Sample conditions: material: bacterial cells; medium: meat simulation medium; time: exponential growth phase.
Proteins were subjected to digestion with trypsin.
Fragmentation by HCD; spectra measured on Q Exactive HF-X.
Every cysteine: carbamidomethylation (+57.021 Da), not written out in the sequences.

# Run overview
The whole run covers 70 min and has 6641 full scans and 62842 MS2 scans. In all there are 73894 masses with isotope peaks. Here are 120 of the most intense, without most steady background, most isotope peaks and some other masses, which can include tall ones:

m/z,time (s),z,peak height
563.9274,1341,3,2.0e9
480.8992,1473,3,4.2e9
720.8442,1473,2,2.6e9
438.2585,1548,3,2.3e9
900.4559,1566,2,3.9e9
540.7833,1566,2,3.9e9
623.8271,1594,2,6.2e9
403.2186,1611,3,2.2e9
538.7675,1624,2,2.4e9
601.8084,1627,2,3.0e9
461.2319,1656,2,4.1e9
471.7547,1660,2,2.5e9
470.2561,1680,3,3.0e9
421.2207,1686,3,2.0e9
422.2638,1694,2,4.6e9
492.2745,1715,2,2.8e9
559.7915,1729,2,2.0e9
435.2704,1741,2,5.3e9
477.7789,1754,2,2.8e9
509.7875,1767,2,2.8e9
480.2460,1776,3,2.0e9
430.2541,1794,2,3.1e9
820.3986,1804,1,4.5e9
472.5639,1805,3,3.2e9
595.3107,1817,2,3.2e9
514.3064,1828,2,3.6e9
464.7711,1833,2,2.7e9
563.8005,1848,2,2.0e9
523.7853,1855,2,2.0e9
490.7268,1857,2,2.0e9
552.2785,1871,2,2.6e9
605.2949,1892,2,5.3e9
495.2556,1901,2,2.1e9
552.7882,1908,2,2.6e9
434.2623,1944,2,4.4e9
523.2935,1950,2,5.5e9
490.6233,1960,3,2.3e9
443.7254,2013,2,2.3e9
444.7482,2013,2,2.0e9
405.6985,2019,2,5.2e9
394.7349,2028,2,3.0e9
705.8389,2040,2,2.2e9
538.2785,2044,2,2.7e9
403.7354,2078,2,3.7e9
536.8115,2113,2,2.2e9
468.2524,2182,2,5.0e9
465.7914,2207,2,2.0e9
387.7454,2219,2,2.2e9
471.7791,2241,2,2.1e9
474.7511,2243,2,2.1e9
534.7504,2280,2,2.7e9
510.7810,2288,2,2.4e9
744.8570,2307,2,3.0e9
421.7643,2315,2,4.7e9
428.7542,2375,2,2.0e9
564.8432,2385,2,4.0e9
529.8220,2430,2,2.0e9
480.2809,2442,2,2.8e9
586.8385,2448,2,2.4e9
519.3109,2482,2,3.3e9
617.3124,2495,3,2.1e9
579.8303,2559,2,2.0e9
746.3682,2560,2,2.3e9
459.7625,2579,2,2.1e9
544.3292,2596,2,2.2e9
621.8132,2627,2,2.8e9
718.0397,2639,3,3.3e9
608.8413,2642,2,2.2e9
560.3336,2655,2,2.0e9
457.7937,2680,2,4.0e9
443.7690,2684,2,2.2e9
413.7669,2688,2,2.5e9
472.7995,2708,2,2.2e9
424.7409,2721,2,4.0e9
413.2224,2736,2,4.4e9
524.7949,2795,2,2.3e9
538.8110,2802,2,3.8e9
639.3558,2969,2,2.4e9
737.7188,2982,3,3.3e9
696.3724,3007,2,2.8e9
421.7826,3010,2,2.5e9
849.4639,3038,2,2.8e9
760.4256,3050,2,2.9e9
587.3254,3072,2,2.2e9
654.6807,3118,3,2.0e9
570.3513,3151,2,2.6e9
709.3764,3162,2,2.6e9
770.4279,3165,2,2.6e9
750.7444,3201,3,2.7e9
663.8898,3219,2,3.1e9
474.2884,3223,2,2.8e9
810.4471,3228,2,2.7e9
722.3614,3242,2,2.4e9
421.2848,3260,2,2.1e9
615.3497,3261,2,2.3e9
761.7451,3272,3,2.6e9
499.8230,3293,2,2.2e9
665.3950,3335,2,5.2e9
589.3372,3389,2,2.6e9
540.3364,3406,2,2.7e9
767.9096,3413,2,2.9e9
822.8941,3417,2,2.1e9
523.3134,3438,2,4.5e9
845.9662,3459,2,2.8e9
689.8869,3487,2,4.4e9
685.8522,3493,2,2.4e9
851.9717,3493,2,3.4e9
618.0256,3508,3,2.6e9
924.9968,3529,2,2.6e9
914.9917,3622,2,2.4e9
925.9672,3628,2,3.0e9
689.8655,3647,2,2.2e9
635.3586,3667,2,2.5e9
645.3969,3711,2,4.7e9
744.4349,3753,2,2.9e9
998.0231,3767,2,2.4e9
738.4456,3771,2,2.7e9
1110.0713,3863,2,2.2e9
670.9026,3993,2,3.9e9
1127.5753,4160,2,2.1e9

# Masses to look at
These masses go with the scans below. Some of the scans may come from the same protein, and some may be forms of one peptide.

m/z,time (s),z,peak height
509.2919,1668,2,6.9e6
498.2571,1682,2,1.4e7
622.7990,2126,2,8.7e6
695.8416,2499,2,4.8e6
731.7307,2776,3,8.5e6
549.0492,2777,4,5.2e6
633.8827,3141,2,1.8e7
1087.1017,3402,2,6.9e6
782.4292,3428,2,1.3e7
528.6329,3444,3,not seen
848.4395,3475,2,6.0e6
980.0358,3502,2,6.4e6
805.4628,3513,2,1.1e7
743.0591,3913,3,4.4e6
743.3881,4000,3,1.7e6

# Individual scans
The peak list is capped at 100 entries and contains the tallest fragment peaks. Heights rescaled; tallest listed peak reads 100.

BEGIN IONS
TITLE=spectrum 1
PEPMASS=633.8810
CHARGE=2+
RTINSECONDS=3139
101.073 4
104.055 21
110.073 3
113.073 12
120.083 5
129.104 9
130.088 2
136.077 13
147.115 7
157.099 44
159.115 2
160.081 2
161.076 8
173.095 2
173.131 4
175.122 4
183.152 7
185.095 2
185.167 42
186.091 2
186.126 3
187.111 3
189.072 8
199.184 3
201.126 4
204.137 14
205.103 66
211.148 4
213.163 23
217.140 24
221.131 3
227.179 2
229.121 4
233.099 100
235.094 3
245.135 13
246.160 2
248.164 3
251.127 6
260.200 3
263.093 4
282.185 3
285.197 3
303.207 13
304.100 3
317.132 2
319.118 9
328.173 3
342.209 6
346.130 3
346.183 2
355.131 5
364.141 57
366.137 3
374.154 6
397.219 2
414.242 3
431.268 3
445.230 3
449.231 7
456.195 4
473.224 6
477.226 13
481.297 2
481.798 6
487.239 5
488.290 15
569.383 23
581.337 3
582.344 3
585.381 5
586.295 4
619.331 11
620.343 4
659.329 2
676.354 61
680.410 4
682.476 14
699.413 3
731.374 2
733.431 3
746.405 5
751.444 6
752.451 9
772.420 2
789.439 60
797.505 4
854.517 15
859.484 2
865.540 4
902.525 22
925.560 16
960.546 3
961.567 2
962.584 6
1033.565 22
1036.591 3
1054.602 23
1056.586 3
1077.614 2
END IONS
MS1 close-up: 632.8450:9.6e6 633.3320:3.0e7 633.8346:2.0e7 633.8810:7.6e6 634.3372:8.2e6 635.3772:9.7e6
Marked peaks:
* 175.122 = y1
* 185.167 = a2
* 213.163 = b2
* 246.160 = y2
* 342.209 = b3
* 569.383 = y5
* 682.476 = y6
* 797.505 = y7
* 854.517 = y8
* 925.560 = y9
* 1036.591 = y10-H2O
* 1054.602 = y10
Putative IDs:
#1 LVEAGDLPIIAR - 99%
Probable co-eluting peptide: TMMIIGMGQVGK (2+, m/z 633.33): y1 147.115, y2 204.137, b2 233.099, y3 303.207, b3 364.141, y4 431.268, b4 477.226, y5 488.290, y6 619.331, y7 676.354, y8 789.439, y9 902.525, y10 1033.565

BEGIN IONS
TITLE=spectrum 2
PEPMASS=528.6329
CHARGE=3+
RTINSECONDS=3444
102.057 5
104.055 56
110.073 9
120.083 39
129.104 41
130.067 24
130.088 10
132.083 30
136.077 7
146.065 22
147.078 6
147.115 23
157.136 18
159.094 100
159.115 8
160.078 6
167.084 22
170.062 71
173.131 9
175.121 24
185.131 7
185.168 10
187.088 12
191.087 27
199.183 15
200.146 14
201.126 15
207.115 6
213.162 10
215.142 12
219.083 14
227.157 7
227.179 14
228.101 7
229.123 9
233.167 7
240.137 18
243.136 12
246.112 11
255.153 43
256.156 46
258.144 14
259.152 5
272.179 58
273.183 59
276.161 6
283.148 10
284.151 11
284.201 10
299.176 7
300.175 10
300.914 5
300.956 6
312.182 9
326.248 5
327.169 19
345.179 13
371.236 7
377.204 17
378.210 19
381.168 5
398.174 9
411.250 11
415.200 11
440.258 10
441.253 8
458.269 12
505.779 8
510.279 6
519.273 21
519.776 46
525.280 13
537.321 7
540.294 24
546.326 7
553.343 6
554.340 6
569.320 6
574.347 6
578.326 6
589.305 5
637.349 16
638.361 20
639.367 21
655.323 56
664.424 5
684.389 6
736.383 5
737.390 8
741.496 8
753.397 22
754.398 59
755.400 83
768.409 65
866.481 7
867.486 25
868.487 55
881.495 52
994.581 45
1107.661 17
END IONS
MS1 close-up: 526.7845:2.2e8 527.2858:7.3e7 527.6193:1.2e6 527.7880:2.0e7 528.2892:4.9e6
Marked peaks:
* 102.057 = imm. E
* 104.055 = imm. M
* 110.073 = imm. H
* 175.121 = y1
* 191.087 = a2
* 219.083 = b2
* 228.101 = internal-SGT-H2O
* 246.112 = internal-SGT
* 312.182 = y2
* 326.248 = internal-VIL
* 345.179 = internal-SGTV
* 371.236 = internal-GTVI
* 411.250 = y3
* 441.253 = y7++
* 540.294 = y4
* 554.340 = y9++
* 589.305 = b6
* 655.323 = y5
* 684.389 = b7-H2O
* 768.409 = y6
* 881.495 = y7
* 994.581 = y8
* 1107.661 = y9
Putative IDs:
#1 MSGTVILLLDEVHR at M+1 - 99%

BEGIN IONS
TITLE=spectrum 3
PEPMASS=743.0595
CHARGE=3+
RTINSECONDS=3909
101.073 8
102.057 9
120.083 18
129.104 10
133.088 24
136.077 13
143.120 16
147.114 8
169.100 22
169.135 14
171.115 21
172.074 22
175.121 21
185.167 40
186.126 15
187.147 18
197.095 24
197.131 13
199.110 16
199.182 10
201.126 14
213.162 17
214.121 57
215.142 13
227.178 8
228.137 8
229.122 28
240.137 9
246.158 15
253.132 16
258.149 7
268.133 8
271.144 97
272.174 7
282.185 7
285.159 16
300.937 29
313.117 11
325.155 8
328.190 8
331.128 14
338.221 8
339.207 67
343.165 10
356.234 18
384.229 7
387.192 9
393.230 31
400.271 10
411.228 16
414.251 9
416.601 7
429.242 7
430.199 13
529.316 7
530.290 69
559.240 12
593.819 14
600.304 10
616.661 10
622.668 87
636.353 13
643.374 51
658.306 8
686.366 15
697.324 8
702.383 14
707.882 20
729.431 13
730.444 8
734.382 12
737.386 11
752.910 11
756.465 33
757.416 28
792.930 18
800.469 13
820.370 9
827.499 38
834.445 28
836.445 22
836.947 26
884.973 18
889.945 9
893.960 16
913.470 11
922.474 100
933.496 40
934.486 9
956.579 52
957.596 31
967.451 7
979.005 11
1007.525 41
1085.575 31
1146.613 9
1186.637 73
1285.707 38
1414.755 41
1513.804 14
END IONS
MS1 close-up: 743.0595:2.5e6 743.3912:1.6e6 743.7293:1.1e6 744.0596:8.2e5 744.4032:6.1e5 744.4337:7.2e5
Marked peaks:
* 102.057 = imm. E
* 120.083 = imm. F
* 143.120 = internal-GL-CO
* 171.115 = internal-GL
* 172.074 = internal-NG
* 175.121 = y1
* 186.126 = a2
* 197.095 = b2-NH3
* 199.182 = internal-LL-CO
* 201.126 = internal-VT
* 214.121 = b2
* 227.178 = internal-LL
* 228.137 = internal-GLG
* 229.122 = internal-VE
* 240.137 = internal-SAV-H2O
* 246.158 = y2
* 253.132 = b3-H2O
* 258.149 = internal-SAV
* 271.144 = b3
* 285.159 = internal-NGL
* 328.190 = internal-VEV
* 331.128 = internal-GDSA
* 343.165 = internal-GLGD
* 356.234 = a4
* 384.229 = b4
* 387.192 = internal-SAVE
* 393.230 = y3
* 414.251 = y7++
* 429.242 = internal-VEVT
* 530.290 = y4
* 593.819 = y10++
* 643.374 = y5
* 697.324 = b8-NH3
* 707.882 = y12++
* 737.386 = precursor-NH3+++
* 756.465 = y6
* 757.416 = y13++
* 792.930 = y14++
* 827.499 = y7
* 836.445 = y15++
* 836.947 = y15++ M+1
* 893.960 = y16++
* 913.470 = y17-H2O++
* 922.474 = y17++
* 979.005 = y18++
* 1007.525 = y19++
* 1085.575 = y9
* 1186.637 = y10
* 1285.707 = y11
* 1414.755 = y12
* 1513.804 = y13
Putative IDs:
#1 VNGLGDSAVEVTEEALLHFAR - 99%

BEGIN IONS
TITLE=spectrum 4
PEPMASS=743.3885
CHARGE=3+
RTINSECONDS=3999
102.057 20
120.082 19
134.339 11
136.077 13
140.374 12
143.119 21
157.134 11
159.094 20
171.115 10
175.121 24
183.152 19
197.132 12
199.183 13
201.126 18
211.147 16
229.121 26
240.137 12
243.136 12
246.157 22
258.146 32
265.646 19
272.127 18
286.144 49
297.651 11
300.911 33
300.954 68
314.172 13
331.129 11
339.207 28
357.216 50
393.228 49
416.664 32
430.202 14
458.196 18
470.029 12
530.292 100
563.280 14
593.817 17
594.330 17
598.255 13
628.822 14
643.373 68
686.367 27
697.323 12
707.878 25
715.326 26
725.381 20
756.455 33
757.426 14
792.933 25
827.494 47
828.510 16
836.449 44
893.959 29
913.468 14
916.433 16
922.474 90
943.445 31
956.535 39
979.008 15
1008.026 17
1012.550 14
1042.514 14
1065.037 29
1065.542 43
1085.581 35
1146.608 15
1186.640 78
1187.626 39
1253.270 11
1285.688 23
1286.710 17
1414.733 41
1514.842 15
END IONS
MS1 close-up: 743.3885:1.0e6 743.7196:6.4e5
Against scan 3, this peptide measures about 0.99 Da heavier. The peaks in common include scan 3's y11, y12, y12++, y14++, y15++, y16++, y17++ and y18++. Moved by the same mass: that scan's b3 to 272.127.
Marked peaks:
* 102.057 = imm. E
* 120.082 = imm. F
* 143.119 = internal-GL-CO
* 171.115 = internal-GL
* 175.121 = y1
* 201.126 = internal-VT
* 229.121 = internal-VE
* 240.137 = internal-SAV-H2O
* 246.157 = y2
* 258.146 = internal-SAV
* 265.646 = y4++
* 272.127 = b3
* 286.144 = internal-N[Deamidated]GL
* 314.172 = internal-EAL
* 331.129 = internal-GDSA
* 393.228 = y3
* 530.292 = y4
* 593.817 = y10++
* 643.373 = y5
* 697.323 = b8-H2O
* 707.878 = y12++
* 715.326 = b8
* 756.455 = y6
* 792.933 = y14++
* 827.494 = y7
* 836.449 = y15++
* 893.959 = y16++
* 913.468 = y17-H2O++
* 922.474 = y17++
* 943.445 = b10
* 956.535 = y8
* 979.008 = y18++
* 1042.514 = b11
* 1065.037 = y20++
* 1065.542 = y20++ M+1
* 1085.581 = y9
* 1186.640 = y10
* 1285.688 = y11
* 1414.733 = y12
Putative IDs:
#1 VN[Deamidated]GLGDSAVEVTEEALLHFAR - 98%

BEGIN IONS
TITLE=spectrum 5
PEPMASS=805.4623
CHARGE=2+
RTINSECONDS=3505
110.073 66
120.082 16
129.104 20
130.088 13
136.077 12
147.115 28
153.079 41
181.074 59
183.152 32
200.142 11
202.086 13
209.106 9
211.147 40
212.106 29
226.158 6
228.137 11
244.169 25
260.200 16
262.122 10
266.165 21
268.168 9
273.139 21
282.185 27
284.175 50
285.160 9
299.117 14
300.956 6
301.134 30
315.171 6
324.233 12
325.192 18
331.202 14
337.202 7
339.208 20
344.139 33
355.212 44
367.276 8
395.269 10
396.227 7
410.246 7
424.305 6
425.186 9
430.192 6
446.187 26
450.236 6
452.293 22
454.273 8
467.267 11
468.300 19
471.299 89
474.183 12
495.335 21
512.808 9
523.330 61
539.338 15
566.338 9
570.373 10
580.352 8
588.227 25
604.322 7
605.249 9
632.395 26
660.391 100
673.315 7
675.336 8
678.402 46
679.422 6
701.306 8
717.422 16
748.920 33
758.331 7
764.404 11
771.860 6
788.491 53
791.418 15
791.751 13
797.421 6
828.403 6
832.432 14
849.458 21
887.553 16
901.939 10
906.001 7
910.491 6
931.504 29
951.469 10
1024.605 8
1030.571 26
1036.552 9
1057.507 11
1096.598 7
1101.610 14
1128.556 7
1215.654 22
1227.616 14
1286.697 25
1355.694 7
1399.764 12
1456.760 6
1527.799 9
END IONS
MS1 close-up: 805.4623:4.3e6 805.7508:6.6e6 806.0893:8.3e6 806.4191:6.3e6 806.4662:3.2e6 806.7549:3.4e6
Marked peaks:
* 129.104 = y1-H2O
* 130.088 = y1-NH3
* 147.115 = y1
* 183.152 = a2
* 211.147 = b2
* 226.158 = y2-H2O
* 244.169 = y2
* 324.233 = b3
* 331.202 = y3
* 367.276 = a4
* 395.269 = b4
* 580.352 = b6
* 604.322 = y5
* 679.422 = b7
* 748.920 = y14++
* 832.432 = y7
* 931.504 = y8
* 1030.571 = y9
* 1101.610 = y10
* 1215.654 = y11
* 1286.697 = y12
Putative IDs:
#1 IPLANAVVDLCLSPK - 99%

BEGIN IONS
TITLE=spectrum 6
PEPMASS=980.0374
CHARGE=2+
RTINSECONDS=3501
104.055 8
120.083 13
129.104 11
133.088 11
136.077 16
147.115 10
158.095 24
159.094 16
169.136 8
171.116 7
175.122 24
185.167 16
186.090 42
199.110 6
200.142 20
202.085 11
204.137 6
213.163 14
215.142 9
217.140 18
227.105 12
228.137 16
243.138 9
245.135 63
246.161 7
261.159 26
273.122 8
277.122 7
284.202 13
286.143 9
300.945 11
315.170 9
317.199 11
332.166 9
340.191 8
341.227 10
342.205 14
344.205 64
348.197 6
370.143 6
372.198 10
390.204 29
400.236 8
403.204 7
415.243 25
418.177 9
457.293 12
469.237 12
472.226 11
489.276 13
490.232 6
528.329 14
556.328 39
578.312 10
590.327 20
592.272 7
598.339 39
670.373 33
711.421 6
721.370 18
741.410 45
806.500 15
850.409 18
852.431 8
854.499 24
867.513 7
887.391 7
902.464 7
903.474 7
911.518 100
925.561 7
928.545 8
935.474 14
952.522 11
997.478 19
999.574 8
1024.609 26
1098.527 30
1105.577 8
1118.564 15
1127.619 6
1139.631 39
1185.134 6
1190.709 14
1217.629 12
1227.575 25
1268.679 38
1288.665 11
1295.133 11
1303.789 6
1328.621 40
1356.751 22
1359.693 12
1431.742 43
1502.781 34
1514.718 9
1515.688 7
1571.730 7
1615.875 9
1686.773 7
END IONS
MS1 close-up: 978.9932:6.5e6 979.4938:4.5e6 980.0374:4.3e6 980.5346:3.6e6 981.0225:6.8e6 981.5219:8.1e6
Marked peaks:
* 104.055 = imm. M
* 136.077 = imm. Y
* 158.095 = y1-NH3
* 171.116 = internal-IG
* 175.122 = y1
* 186.090 = internal-AN
* 217.140 = a2
* 245.135 = b2
* 246.161 = y2
* 284.202 = internal-VIA
* 286.143 = internal-DIG
* 317.199 = y3
* 344.205 = b3
* 348.197 = internal-IAY
* 415.243 = internal-MVIA
* 457.293 = b4
* 528.329 = b5
* 556.328 = y6
* 670.373 = y7
* 741.410 = y8
* 854.499 = y9
* 911.518 = y10
* 935.474 = b8
* 1024.609 = y11
* 1105.577 = b10
* 1139.631 = y12
* 1268.679 = y13
* 1431.742 = y14
* 1502.781 = y15
* 1615.875 = y16
Putative IDs:
#1 LMVIAYEDIGLANPAAAAR - 99%
Probable co-eluting peptide: VLELM[Oxidation]AAVDEYIPTPQR (2+, m/z 981.02): b2 213.163, b3 342.205, y3 400.236, y5 598.339, y6 711.421, y9 1118.564, y10 1217.629, y11 1288.665

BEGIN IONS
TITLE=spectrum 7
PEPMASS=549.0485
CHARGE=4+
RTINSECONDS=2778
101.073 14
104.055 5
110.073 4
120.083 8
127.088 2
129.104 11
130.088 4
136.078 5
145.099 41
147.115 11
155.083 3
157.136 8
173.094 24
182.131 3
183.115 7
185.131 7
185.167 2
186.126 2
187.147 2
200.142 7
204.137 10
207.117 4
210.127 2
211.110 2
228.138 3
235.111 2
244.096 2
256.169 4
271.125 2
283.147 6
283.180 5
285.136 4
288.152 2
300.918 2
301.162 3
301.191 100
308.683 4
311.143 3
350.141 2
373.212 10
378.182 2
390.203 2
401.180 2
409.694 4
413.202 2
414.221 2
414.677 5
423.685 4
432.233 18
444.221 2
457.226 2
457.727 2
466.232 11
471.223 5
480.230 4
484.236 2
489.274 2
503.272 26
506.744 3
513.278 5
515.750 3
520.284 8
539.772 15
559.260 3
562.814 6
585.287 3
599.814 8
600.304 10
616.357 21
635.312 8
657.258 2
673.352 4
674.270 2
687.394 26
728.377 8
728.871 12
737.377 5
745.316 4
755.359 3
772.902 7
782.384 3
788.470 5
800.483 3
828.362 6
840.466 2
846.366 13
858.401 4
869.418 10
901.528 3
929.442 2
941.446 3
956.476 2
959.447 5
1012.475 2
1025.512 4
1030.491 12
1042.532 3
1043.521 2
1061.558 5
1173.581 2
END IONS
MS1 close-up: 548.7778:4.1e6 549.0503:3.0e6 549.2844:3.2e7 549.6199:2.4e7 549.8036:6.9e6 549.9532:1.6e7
Marked peaks:
* 101.073 = imm. Q
* 104.055 = imm. M
* 110.073 = imm. H
* 129.104 = y1-H2O
* 130.088 = y1-NH3
* 147.115 = y1
* 186.126 = y2-H2O
* 204.137 = y2
* 271.125 = b2-NH3
* 288.152 = b2
* 390.203 = y4
* 489.274 = y5
* 513.278 = y10++
* 562.814 = y11++
* 600.304 = b5
* 840.466 = y8
* 956.476 = b8
Putative IDs:
#1 MRPTNIDQIVGQTHLVGEGK - 90%

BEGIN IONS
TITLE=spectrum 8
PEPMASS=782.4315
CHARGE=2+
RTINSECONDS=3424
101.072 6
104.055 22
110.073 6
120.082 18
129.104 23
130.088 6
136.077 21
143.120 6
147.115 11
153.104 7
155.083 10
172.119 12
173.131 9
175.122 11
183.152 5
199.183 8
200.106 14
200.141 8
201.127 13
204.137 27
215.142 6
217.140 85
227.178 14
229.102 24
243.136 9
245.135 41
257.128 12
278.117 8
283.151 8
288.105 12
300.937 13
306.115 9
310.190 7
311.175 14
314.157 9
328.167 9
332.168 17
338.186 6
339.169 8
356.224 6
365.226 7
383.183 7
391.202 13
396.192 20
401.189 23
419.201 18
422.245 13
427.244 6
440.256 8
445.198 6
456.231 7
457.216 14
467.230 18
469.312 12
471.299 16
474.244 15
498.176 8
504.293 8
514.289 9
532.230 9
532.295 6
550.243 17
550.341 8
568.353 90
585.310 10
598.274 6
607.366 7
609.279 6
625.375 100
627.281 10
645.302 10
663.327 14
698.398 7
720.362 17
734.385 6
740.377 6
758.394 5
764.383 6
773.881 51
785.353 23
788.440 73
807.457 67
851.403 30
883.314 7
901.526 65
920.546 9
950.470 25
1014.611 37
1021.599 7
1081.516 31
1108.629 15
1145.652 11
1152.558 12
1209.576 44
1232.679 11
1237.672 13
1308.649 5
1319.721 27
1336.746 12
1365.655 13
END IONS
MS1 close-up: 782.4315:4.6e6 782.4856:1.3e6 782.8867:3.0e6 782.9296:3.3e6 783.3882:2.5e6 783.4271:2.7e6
Marked peaks:
* 104.055 = imm. M
* 129.104 = y1-H2O
* 130.088 = y1-NH3
* 136.077 = imm. Y
* 147.115 = y1
* 155.083 = internal-GP
* 173.131 = internal-LS-CO
* 199.183 = internal-IL-CO
* 201.127 = internal-LS
* 204.137 = y2
* 217.140 = a2
* 227.178 = internal-IL
* 245.135 = b2
* 288.105 = internal-SSM-H2O
* 306.115 = internal-SSM
* 314.157 = b3-H2O
* 332.168 = b3
* 365.226 = internal-PPGI
* 401.189 = b4-H2O
* 419.201 = b4
* 422.245 = internal-PPGIG
* 471.299 = y5
* 532.230 = b5-H2O
* 550.243 = b5
* 568.353 = y6
* 625.375 = y7
* 663.327 = b6
* 788.440 = y8
* 901.526 = y9
* 1014.611 = y10
* 1145.652 = y11
* 1232.679 = y12
* 1319.721 = y13
Putative IDs:
#1 MLSSMILYGPPGIGK - 99%
Probable co-eluting peptide: QAGVGAMVMSEISER (2+, m/z 782.89): y1 175.122, b2 200.106, b3 257.128, y6 720.362, y7 851.403, y8 950.470, y9 1081.516, y10 1152.558, y11 1209.576, y12 1308.649

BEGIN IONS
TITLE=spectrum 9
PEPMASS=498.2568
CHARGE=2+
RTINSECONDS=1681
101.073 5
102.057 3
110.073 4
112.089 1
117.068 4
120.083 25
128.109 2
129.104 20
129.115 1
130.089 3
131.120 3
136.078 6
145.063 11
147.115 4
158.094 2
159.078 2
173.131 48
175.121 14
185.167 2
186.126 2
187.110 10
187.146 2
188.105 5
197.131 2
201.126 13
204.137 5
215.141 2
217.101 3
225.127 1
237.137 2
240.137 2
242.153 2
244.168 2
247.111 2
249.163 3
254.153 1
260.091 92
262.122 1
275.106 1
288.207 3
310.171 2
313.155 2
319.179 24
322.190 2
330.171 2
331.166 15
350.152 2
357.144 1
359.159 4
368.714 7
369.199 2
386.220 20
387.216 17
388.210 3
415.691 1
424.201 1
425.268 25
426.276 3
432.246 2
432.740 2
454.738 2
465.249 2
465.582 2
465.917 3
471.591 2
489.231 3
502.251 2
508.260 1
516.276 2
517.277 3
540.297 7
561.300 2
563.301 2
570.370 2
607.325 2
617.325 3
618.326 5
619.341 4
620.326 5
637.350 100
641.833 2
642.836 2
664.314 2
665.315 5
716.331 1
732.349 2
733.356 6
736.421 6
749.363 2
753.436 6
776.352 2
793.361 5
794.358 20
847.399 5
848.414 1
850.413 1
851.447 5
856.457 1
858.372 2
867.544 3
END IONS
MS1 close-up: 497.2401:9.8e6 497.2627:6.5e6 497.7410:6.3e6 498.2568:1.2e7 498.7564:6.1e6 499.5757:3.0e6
Marked peaks:
* 110.073 = imm. H
* 112.089 = imm. R-NH3
* 117.068 = a2
* 129.115 = imm. R
* 145.063 = b2
* 158.094 = y1-NH3
* 175.121 = y1
* 197.131 = internal-VP
* 260.091 = b3
* 288.207 = y2
* 310.171 = y5-H2O++
* 319.179 = y5++
* 331.166 = a4
* 350.152 = internal-PDH
* 359.159 = b4
* 368.714 = y6++
* 425.268 = y3
* 454.738 = y8++
* 540.297 = y4
* 619.341 = y5-H2O
* 620.326 = y5-NH3
* 637.350 = y5
* 736.421 = y6
* 851.447 = y7
Putative IDs:
#1 SGDVPDHLR - 99%
Probable co-eluting peptide: TVEYDPNR (2+, m/z 497.24): b2 201.126, b3 330.171, y3 386.220, y5 664.314, y6 793.361

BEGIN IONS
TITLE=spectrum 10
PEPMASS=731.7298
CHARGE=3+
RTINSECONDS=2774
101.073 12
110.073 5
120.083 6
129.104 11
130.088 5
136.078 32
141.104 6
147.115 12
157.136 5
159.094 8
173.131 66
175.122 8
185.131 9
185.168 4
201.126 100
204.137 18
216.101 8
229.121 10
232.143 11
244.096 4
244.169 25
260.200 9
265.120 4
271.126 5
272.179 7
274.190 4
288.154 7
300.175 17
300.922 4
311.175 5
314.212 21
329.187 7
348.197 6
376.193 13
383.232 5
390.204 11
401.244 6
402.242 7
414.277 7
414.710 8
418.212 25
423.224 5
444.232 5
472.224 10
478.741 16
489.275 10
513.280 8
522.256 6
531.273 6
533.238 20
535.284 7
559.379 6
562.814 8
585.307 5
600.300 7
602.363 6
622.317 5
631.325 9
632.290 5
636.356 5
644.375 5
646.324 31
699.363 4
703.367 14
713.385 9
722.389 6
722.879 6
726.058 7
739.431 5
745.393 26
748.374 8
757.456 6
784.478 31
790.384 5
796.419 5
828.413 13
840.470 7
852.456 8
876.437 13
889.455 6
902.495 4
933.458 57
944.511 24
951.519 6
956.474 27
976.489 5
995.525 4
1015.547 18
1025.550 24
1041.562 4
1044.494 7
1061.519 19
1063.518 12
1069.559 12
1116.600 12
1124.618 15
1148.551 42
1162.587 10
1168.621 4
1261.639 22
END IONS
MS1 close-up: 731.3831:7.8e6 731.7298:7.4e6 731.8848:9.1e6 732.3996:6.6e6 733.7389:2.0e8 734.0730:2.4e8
Same neutral mass as scan 7, in a different charge state and at about the same time. The peaks in common include scan 7's b8, y1, y2, y4, y5, y8, y10++ and y11++.
Marked peaks:
* 101.073 = imm. Q
* 110.073 = imm. H
* 129.104 = y1-H2O
* 130.088 = y1-NH3
* 147.115 = y1
* 204.137 = y2
* 244.096 = internal-GEG
* 271.126 = b2-NH3
* 288.154 = b2
* 311.175 = internal-TNI-H2O
* 329.187 = internal-TNI
* 390.204 = y4
* 414.710 = b7++
* 478.741 = b8++
* 489.275 = y5
* 513.280 = y10++
* 535.284 = b9++
* 562.814 = y11++
* 600.300 = b5
* 602.363 = y6
* 713.385 = b6
* 722.389 = y7-NH3
* 726.058 = precursor-NH3+++
* 796.419 = b14++
* 828.413 = b7
* 840.470 = y8
* 902.495 = b16++
* 944.511 = y18-H2O++
* 956.474 = b8
* 995.525 = b18++
* 1025.550 = y10
* 1041.562 = a9
* 1069.559 = b9
* 1124.618 = y11
* 1168.621 = b10
Putative IDs:
#1 MRPTNIDQIVGQTHLVGEGK - 99%
Probable co-eluting peptide: TVLSQGMVLDGEGR (2+, m/z 731.38): y1 175.122, b2 201.126, y2 232.143, b3 314.212, b4 401.244, y4 418.212, y5 533.238, y6 646.324, y7 745.393, y8 876.437, y9 933.458, y10 1061.519, y11 1148.551, y12 1261.639

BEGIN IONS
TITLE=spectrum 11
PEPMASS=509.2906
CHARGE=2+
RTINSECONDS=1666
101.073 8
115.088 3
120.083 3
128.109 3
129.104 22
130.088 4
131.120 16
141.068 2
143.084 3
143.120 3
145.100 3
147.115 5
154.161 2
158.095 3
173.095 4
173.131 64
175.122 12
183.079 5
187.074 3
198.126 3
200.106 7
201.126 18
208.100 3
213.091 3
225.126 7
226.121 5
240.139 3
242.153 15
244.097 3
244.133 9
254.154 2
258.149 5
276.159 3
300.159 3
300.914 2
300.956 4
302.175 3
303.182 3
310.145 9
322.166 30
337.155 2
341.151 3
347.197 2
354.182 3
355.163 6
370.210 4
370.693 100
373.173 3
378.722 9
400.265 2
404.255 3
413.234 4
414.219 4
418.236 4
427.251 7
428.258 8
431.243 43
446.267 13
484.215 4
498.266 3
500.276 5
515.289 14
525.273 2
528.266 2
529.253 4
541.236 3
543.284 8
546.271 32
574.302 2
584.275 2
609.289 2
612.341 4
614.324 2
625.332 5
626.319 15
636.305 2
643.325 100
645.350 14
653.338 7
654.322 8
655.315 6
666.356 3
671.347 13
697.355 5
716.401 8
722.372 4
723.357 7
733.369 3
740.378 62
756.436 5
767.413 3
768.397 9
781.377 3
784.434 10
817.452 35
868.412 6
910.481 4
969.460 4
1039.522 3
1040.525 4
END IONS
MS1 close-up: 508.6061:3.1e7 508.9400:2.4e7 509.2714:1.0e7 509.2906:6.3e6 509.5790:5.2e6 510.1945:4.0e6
Marked peaks:
* 101.073 = imm. Q
* 129.104 = y1-H2O
* 130.088 = y1-NH3
* 147.115 = y1
* 173.131 = a2
* 201.126 = b2
* 258.149 = y2-H2O
* 276.159 = y2
* 302.175 = b3
* 347.197 = y3
* 418.236 = y4
* 716.401 = y7
* 817.452 = y8
Putative IDs:
#1 TVTAVQAAEK - 99%

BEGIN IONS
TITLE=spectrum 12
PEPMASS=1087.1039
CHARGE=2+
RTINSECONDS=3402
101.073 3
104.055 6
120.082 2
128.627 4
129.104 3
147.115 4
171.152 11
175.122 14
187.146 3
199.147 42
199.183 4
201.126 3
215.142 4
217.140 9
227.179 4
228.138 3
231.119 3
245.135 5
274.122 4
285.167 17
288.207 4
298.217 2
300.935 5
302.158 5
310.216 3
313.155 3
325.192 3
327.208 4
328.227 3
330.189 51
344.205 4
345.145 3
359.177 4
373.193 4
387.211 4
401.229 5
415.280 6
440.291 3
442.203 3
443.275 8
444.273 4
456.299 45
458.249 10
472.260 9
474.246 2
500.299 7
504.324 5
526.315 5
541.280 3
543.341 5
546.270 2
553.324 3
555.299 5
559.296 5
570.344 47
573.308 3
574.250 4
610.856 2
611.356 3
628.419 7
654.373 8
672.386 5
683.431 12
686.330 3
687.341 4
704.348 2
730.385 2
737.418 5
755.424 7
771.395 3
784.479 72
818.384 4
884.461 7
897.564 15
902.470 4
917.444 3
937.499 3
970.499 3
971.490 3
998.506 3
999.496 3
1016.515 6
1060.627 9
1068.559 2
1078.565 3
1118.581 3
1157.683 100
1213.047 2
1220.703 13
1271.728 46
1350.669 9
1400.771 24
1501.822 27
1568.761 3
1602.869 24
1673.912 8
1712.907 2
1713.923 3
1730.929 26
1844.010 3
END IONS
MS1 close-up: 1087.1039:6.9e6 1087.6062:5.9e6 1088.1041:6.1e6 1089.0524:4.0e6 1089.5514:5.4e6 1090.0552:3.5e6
Marked peaks:
* 104.055 = imm. M
* 171.152 = a2
* 175.122 = y1
* 187.146 = internal-IT-CO
* 199.147 = b2
* 215.142 = internal-IT
* 217.140 = internal-MI-CO
* 228.138 = internal-IN
* 231.119 = internal-VM
* 245.135 = internal-MI
* 288.207 = y2
* 302.158 = internal-MIG
* 310.216 = internal-ITI-H2O
* 325.192 = internal-INP
* 328.227 = internal-ITI
* 330.189 = b3
* 344.205 = internal-VMI
* 345.145 = internal-TEN
* 373.193 = internal-MIGA
* 401.229 = internal-VMIG
* 415.280 = a4
* 443.275 = b4
* 456.299 = y4
* 500.299 = b5
* 553.324 = b6-H2O
* 570.344 = y5
* 654.373 = b7-H2O
* 672.386 = b7
* 683.431 = y6
* 755.424 = b8-H2O
* 784.479 = y7
* 884.461 = b9-H2O
* 897.564 = y8
* 902.470 = b9
* 998.506 = b10-H2O
* 999.496 = b10-NH3
* 1016.515 = b10
* 1060.627 = y9
* 1157.683 = y10
* 1271.728 = y11
* 1400.771 = y12
* 1501.822 = y13
* 1602.869 = y14
* 1673.912 = y15
* 1712.907 = y16-H2O
* 1713.923 = y16-H2O M+1
* 1730.929 = y16
* 1844.010 = y17
Putative IDs:
#1 VVMIGATTENPYITINPAIR - 99%

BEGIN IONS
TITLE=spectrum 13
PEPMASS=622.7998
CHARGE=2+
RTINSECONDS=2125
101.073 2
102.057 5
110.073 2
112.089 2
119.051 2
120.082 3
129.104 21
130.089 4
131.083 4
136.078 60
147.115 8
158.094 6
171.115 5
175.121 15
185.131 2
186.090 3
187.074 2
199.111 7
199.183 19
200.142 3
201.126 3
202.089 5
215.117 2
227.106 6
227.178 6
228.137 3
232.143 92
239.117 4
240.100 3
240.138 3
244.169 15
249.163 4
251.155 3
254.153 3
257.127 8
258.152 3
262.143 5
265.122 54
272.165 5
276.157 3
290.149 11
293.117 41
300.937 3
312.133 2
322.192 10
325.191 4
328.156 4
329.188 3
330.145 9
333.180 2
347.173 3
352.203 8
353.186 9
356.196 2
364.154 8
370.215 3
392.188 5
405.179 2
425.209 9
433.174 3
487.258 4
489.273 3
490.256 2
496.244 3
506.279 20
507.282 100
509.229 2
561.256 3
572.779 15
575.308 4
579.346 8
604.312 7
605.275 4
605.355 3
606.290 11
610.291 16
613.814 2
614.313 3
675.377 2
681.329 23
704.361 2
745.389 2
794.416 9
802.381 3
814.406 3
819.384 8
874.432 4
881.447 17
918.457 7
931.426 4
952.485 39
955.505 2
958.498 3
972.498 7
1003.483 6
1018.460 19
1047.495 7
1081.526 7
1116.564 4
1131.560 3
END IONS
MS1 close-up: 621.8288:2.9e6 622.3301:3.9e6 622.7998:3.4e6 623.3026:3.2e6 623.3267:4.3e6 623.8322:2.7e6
Marked peaks:
* 101.073 = imm. Q
* 102.057 = imm. E
* 129.104 = y1-H2O
* 130.089 = y1-NH3
* 136.078 = imm. Y
* 147.115 = y1
* 254.153 = internal-ASL-H2O
* 257.127 = internal-AGQ
* 262.143 = y2
* 265.122 = a2
* 272.165 = internal-ASL
* 293.117 = b2
* 329.188 = internal-SLAG
* 364.154 = b3
* 370.215 = internal-LAGQ
* 425.209 = y3
* 433.174 = b4-H2O
* 610.291 = y5
* 681.329 = y6
* 794.416 = y7
* 802.381 = b8-H2O
* 881.447 = y8
* 952.485 = y9
* 1081.526 = y10
Putative IDs:
#1 YEASLAGQYDK - 99%
Probable co-eluting peptide: TPEVDDEALEK (2+, m/z 623.30): b2 199.111, y2 276.157, b3 328.156, y7 819.384, y8 918.457, y9 1047.495

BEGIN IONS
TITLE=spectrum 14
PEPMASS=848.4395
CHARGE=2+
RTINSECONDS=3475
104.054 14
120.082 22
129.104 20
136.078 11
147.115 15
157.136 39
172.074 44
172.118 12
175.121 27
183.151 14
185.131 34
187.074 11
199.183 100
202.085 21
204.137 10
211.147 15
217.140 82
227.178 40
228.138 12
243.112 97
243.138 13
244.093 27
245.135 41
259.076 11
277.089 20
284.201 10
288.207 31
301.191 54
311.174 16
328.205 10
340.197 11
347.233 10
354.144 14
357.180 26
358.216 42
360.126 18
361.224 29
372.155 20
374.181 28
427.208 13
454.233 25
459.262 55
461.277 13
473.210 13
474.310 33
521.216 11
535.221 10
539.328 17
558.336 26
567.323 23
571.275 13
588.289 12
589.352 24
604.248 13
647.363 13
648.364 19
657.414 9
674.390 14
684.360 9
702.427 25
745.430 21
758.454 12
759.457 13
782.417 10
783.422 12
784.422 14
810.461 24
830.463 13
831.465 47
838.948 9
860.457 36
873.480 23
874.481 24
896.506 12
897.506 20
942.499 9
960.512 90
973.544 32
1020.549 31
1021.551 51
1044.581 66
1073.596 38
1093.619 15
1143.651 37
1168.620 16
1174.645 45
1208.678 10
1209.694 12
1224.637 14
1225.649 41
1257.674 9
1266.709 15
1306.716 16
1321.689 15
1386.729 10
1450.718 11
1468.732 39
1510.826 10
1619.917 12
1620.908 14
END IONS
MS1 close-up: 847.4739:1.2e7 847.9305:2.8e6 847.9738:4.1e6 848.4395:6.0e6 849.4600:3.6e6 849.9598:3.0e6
Marked peaks:
* 136.078 = imm. Y
* 175.121 = y1
* 202.085 = b2
* 288.207 = y2
* 372.155 = b4-H2O
* 535.221 = b5-H2O
* 674.390 = y6
* 745.430 = y7
* 860.457 = y8
* 973.544 = y9
* 1044.581 = y10
* 1143.651 = y11
* 1306.716 = y12
Putative IDs:
#1 SNSTYVAIDAALSDIR - 90%
Probable co-eluting peptide: MLEM[Oxidation]TIEELDLSVR (2+, m/z 847.92): b2 245.135, y3 361.224, b3 374.181, y4 474.310, b4 521.216, y6 702.427, y7 831.465, y8 960.512, y9 1073.596, y10 1174.645, y11 1321.689, y12 1450.718

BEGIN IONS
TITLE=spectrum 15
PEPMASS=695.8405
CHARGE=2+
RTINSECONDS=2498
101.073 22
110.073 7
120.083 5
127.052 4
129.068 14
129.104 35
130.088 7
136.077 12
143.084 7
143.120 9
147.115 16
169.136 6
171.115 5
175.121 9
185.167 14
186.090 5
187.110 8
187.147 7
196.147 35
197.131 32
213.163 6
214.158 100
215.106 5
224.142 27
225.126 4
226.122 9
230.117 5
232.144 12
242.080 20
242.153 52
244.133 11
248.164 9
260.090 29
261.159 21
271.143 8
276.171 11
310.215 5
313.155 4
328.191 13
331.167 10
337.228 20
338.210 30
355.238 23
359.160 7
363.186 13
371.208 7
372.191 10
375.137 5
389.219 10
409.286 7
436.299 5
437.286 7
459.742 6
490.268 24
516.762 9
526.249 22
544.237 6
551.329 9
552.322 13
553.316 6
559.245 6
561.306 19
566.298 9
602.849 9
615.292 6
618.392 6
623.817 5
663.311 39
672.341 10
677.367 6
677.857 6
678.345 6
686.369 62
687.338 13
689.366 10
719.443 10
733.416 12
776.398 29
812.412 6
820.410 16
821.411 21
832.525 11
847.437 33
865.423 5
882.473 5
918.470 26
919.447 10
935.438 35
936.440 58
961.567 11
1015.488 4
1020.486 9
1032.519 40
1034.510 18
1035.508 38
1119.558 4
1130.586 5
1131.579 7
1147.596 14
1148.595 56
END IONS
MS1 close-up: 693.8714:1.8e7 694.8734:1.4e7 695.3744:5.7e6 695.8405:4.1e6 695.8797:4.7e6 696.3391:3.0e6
Marked peaks:
* 110.073 = imm. H
* 127.052 = b2-H2O
* 136.077 = imm. Y
* 175.121 = y1
* 232.144 = y2
* 242.080 = b3-H2O
* 260.090 = b3
* 331.167 = a4
* 359.160 = b4
* 363.186 = y3
* 459.742 = y8++
* 516.762 = y9++
* 526.249 = y4
* 544.237 = b6
* 566.298 = y10++
* 615.292 = y11-NH3++
* 623.817 = y11++
* 663.311 = y5
* 776.398 = y6
* 847.437 = y7
* 865.423 = b9
* 918.470 = y8
* 1015.488 = y9-NH3
* 1032.519 = y9
* 1131.579 = y10
Putative IDs:
#1 GSDVNAALHYMGR - 99%
Probable co-eluting peptide: QILVDMQATQNK (2+, m/z 694.88): y1 147.115, b2 242.153, y2 261.159, b3 355.238, y3 389.219, y4 490.268, y5 561.306, y6 689.366, y7 820.410, y8 935.438, y9 1034.510, y10 1147.596

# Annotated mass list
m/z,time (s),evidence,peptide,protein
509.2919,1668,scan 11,TVTAVQAAEK,Replication-associated recombination protein A (A0AAW9JXB9)
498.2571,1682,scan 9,SGDVPDHLR,Replication-associated recombination protein A (A0AAW9JXB9)
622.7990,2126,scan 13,YEASLAGQYDK,Replication-associated recombination protein A (A0AAW9JXB9)
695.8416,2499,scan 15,GSDVNAALHYMGR,Replication-associated recombination protein A (A0AAW9JXB9)
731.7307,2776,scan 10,MRPTNIDQIVGQTHLVGEGK,Replication-associated recombination protein A (A0AAW9JXB9)
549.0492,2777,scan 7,MRPTNIDQIVGQTHLVGEGK,Replication-associated recombination protein A (A0AAW9JXB9)
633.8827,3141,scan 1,LVEAGDLPIIAR,Replication-associated recombination protein A (A0AAW9JXB9)
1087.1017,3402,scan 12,VVMIGATTENPYITINPAIR,Replication-associated recombination protein A (A0AAW9JXB9)
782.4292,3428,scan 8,MLSSMILYGPPGIGK,Replication-associated recombination protein A (A0AAW9JXB9)
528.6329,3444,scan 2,MSGTVILLLDEVHR at M+1,Replication-associated recombination protein A (A0AAW9JXB9)
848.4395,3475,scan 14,SNSTYVAIDAALSDIR,Replication-associated recombination protein A (A0AAW9JXB9)
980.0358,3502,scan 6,LMVIAYEDIGLANPAAAAR,Replication-associated recombination protein A (A0AAW9JXB9)
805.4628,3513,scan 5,IPLANAVVDLCLSPK,Replication-associated recombination protein A (A0AAW9JXB9)
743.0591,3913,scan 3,VNGLGDSAVEVTEEALLHFAR,Replication-associated recombination protein A (A0AAW9JXB9)
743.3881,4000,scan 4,VN[Deamidated]GLGDSAVEVTEEALLHFAR,Replication-associated recombination protein A (A0AAW9JXB9)

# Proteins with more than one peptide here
- Scans 1, 2, 3, 4, 5, 6, 7, 8, 9, 10, 11, 12, 13, 14 and 15: 13 peptides of Replication-associated recombination protein A (RAK27_16415, A0AAW9JXB9). These scans cover residues 9-28, 38-52, 89-102, 120-139, 167-187, 253-277, 279-307, 315-345, 349-357 and 407-417 of its 425 residues.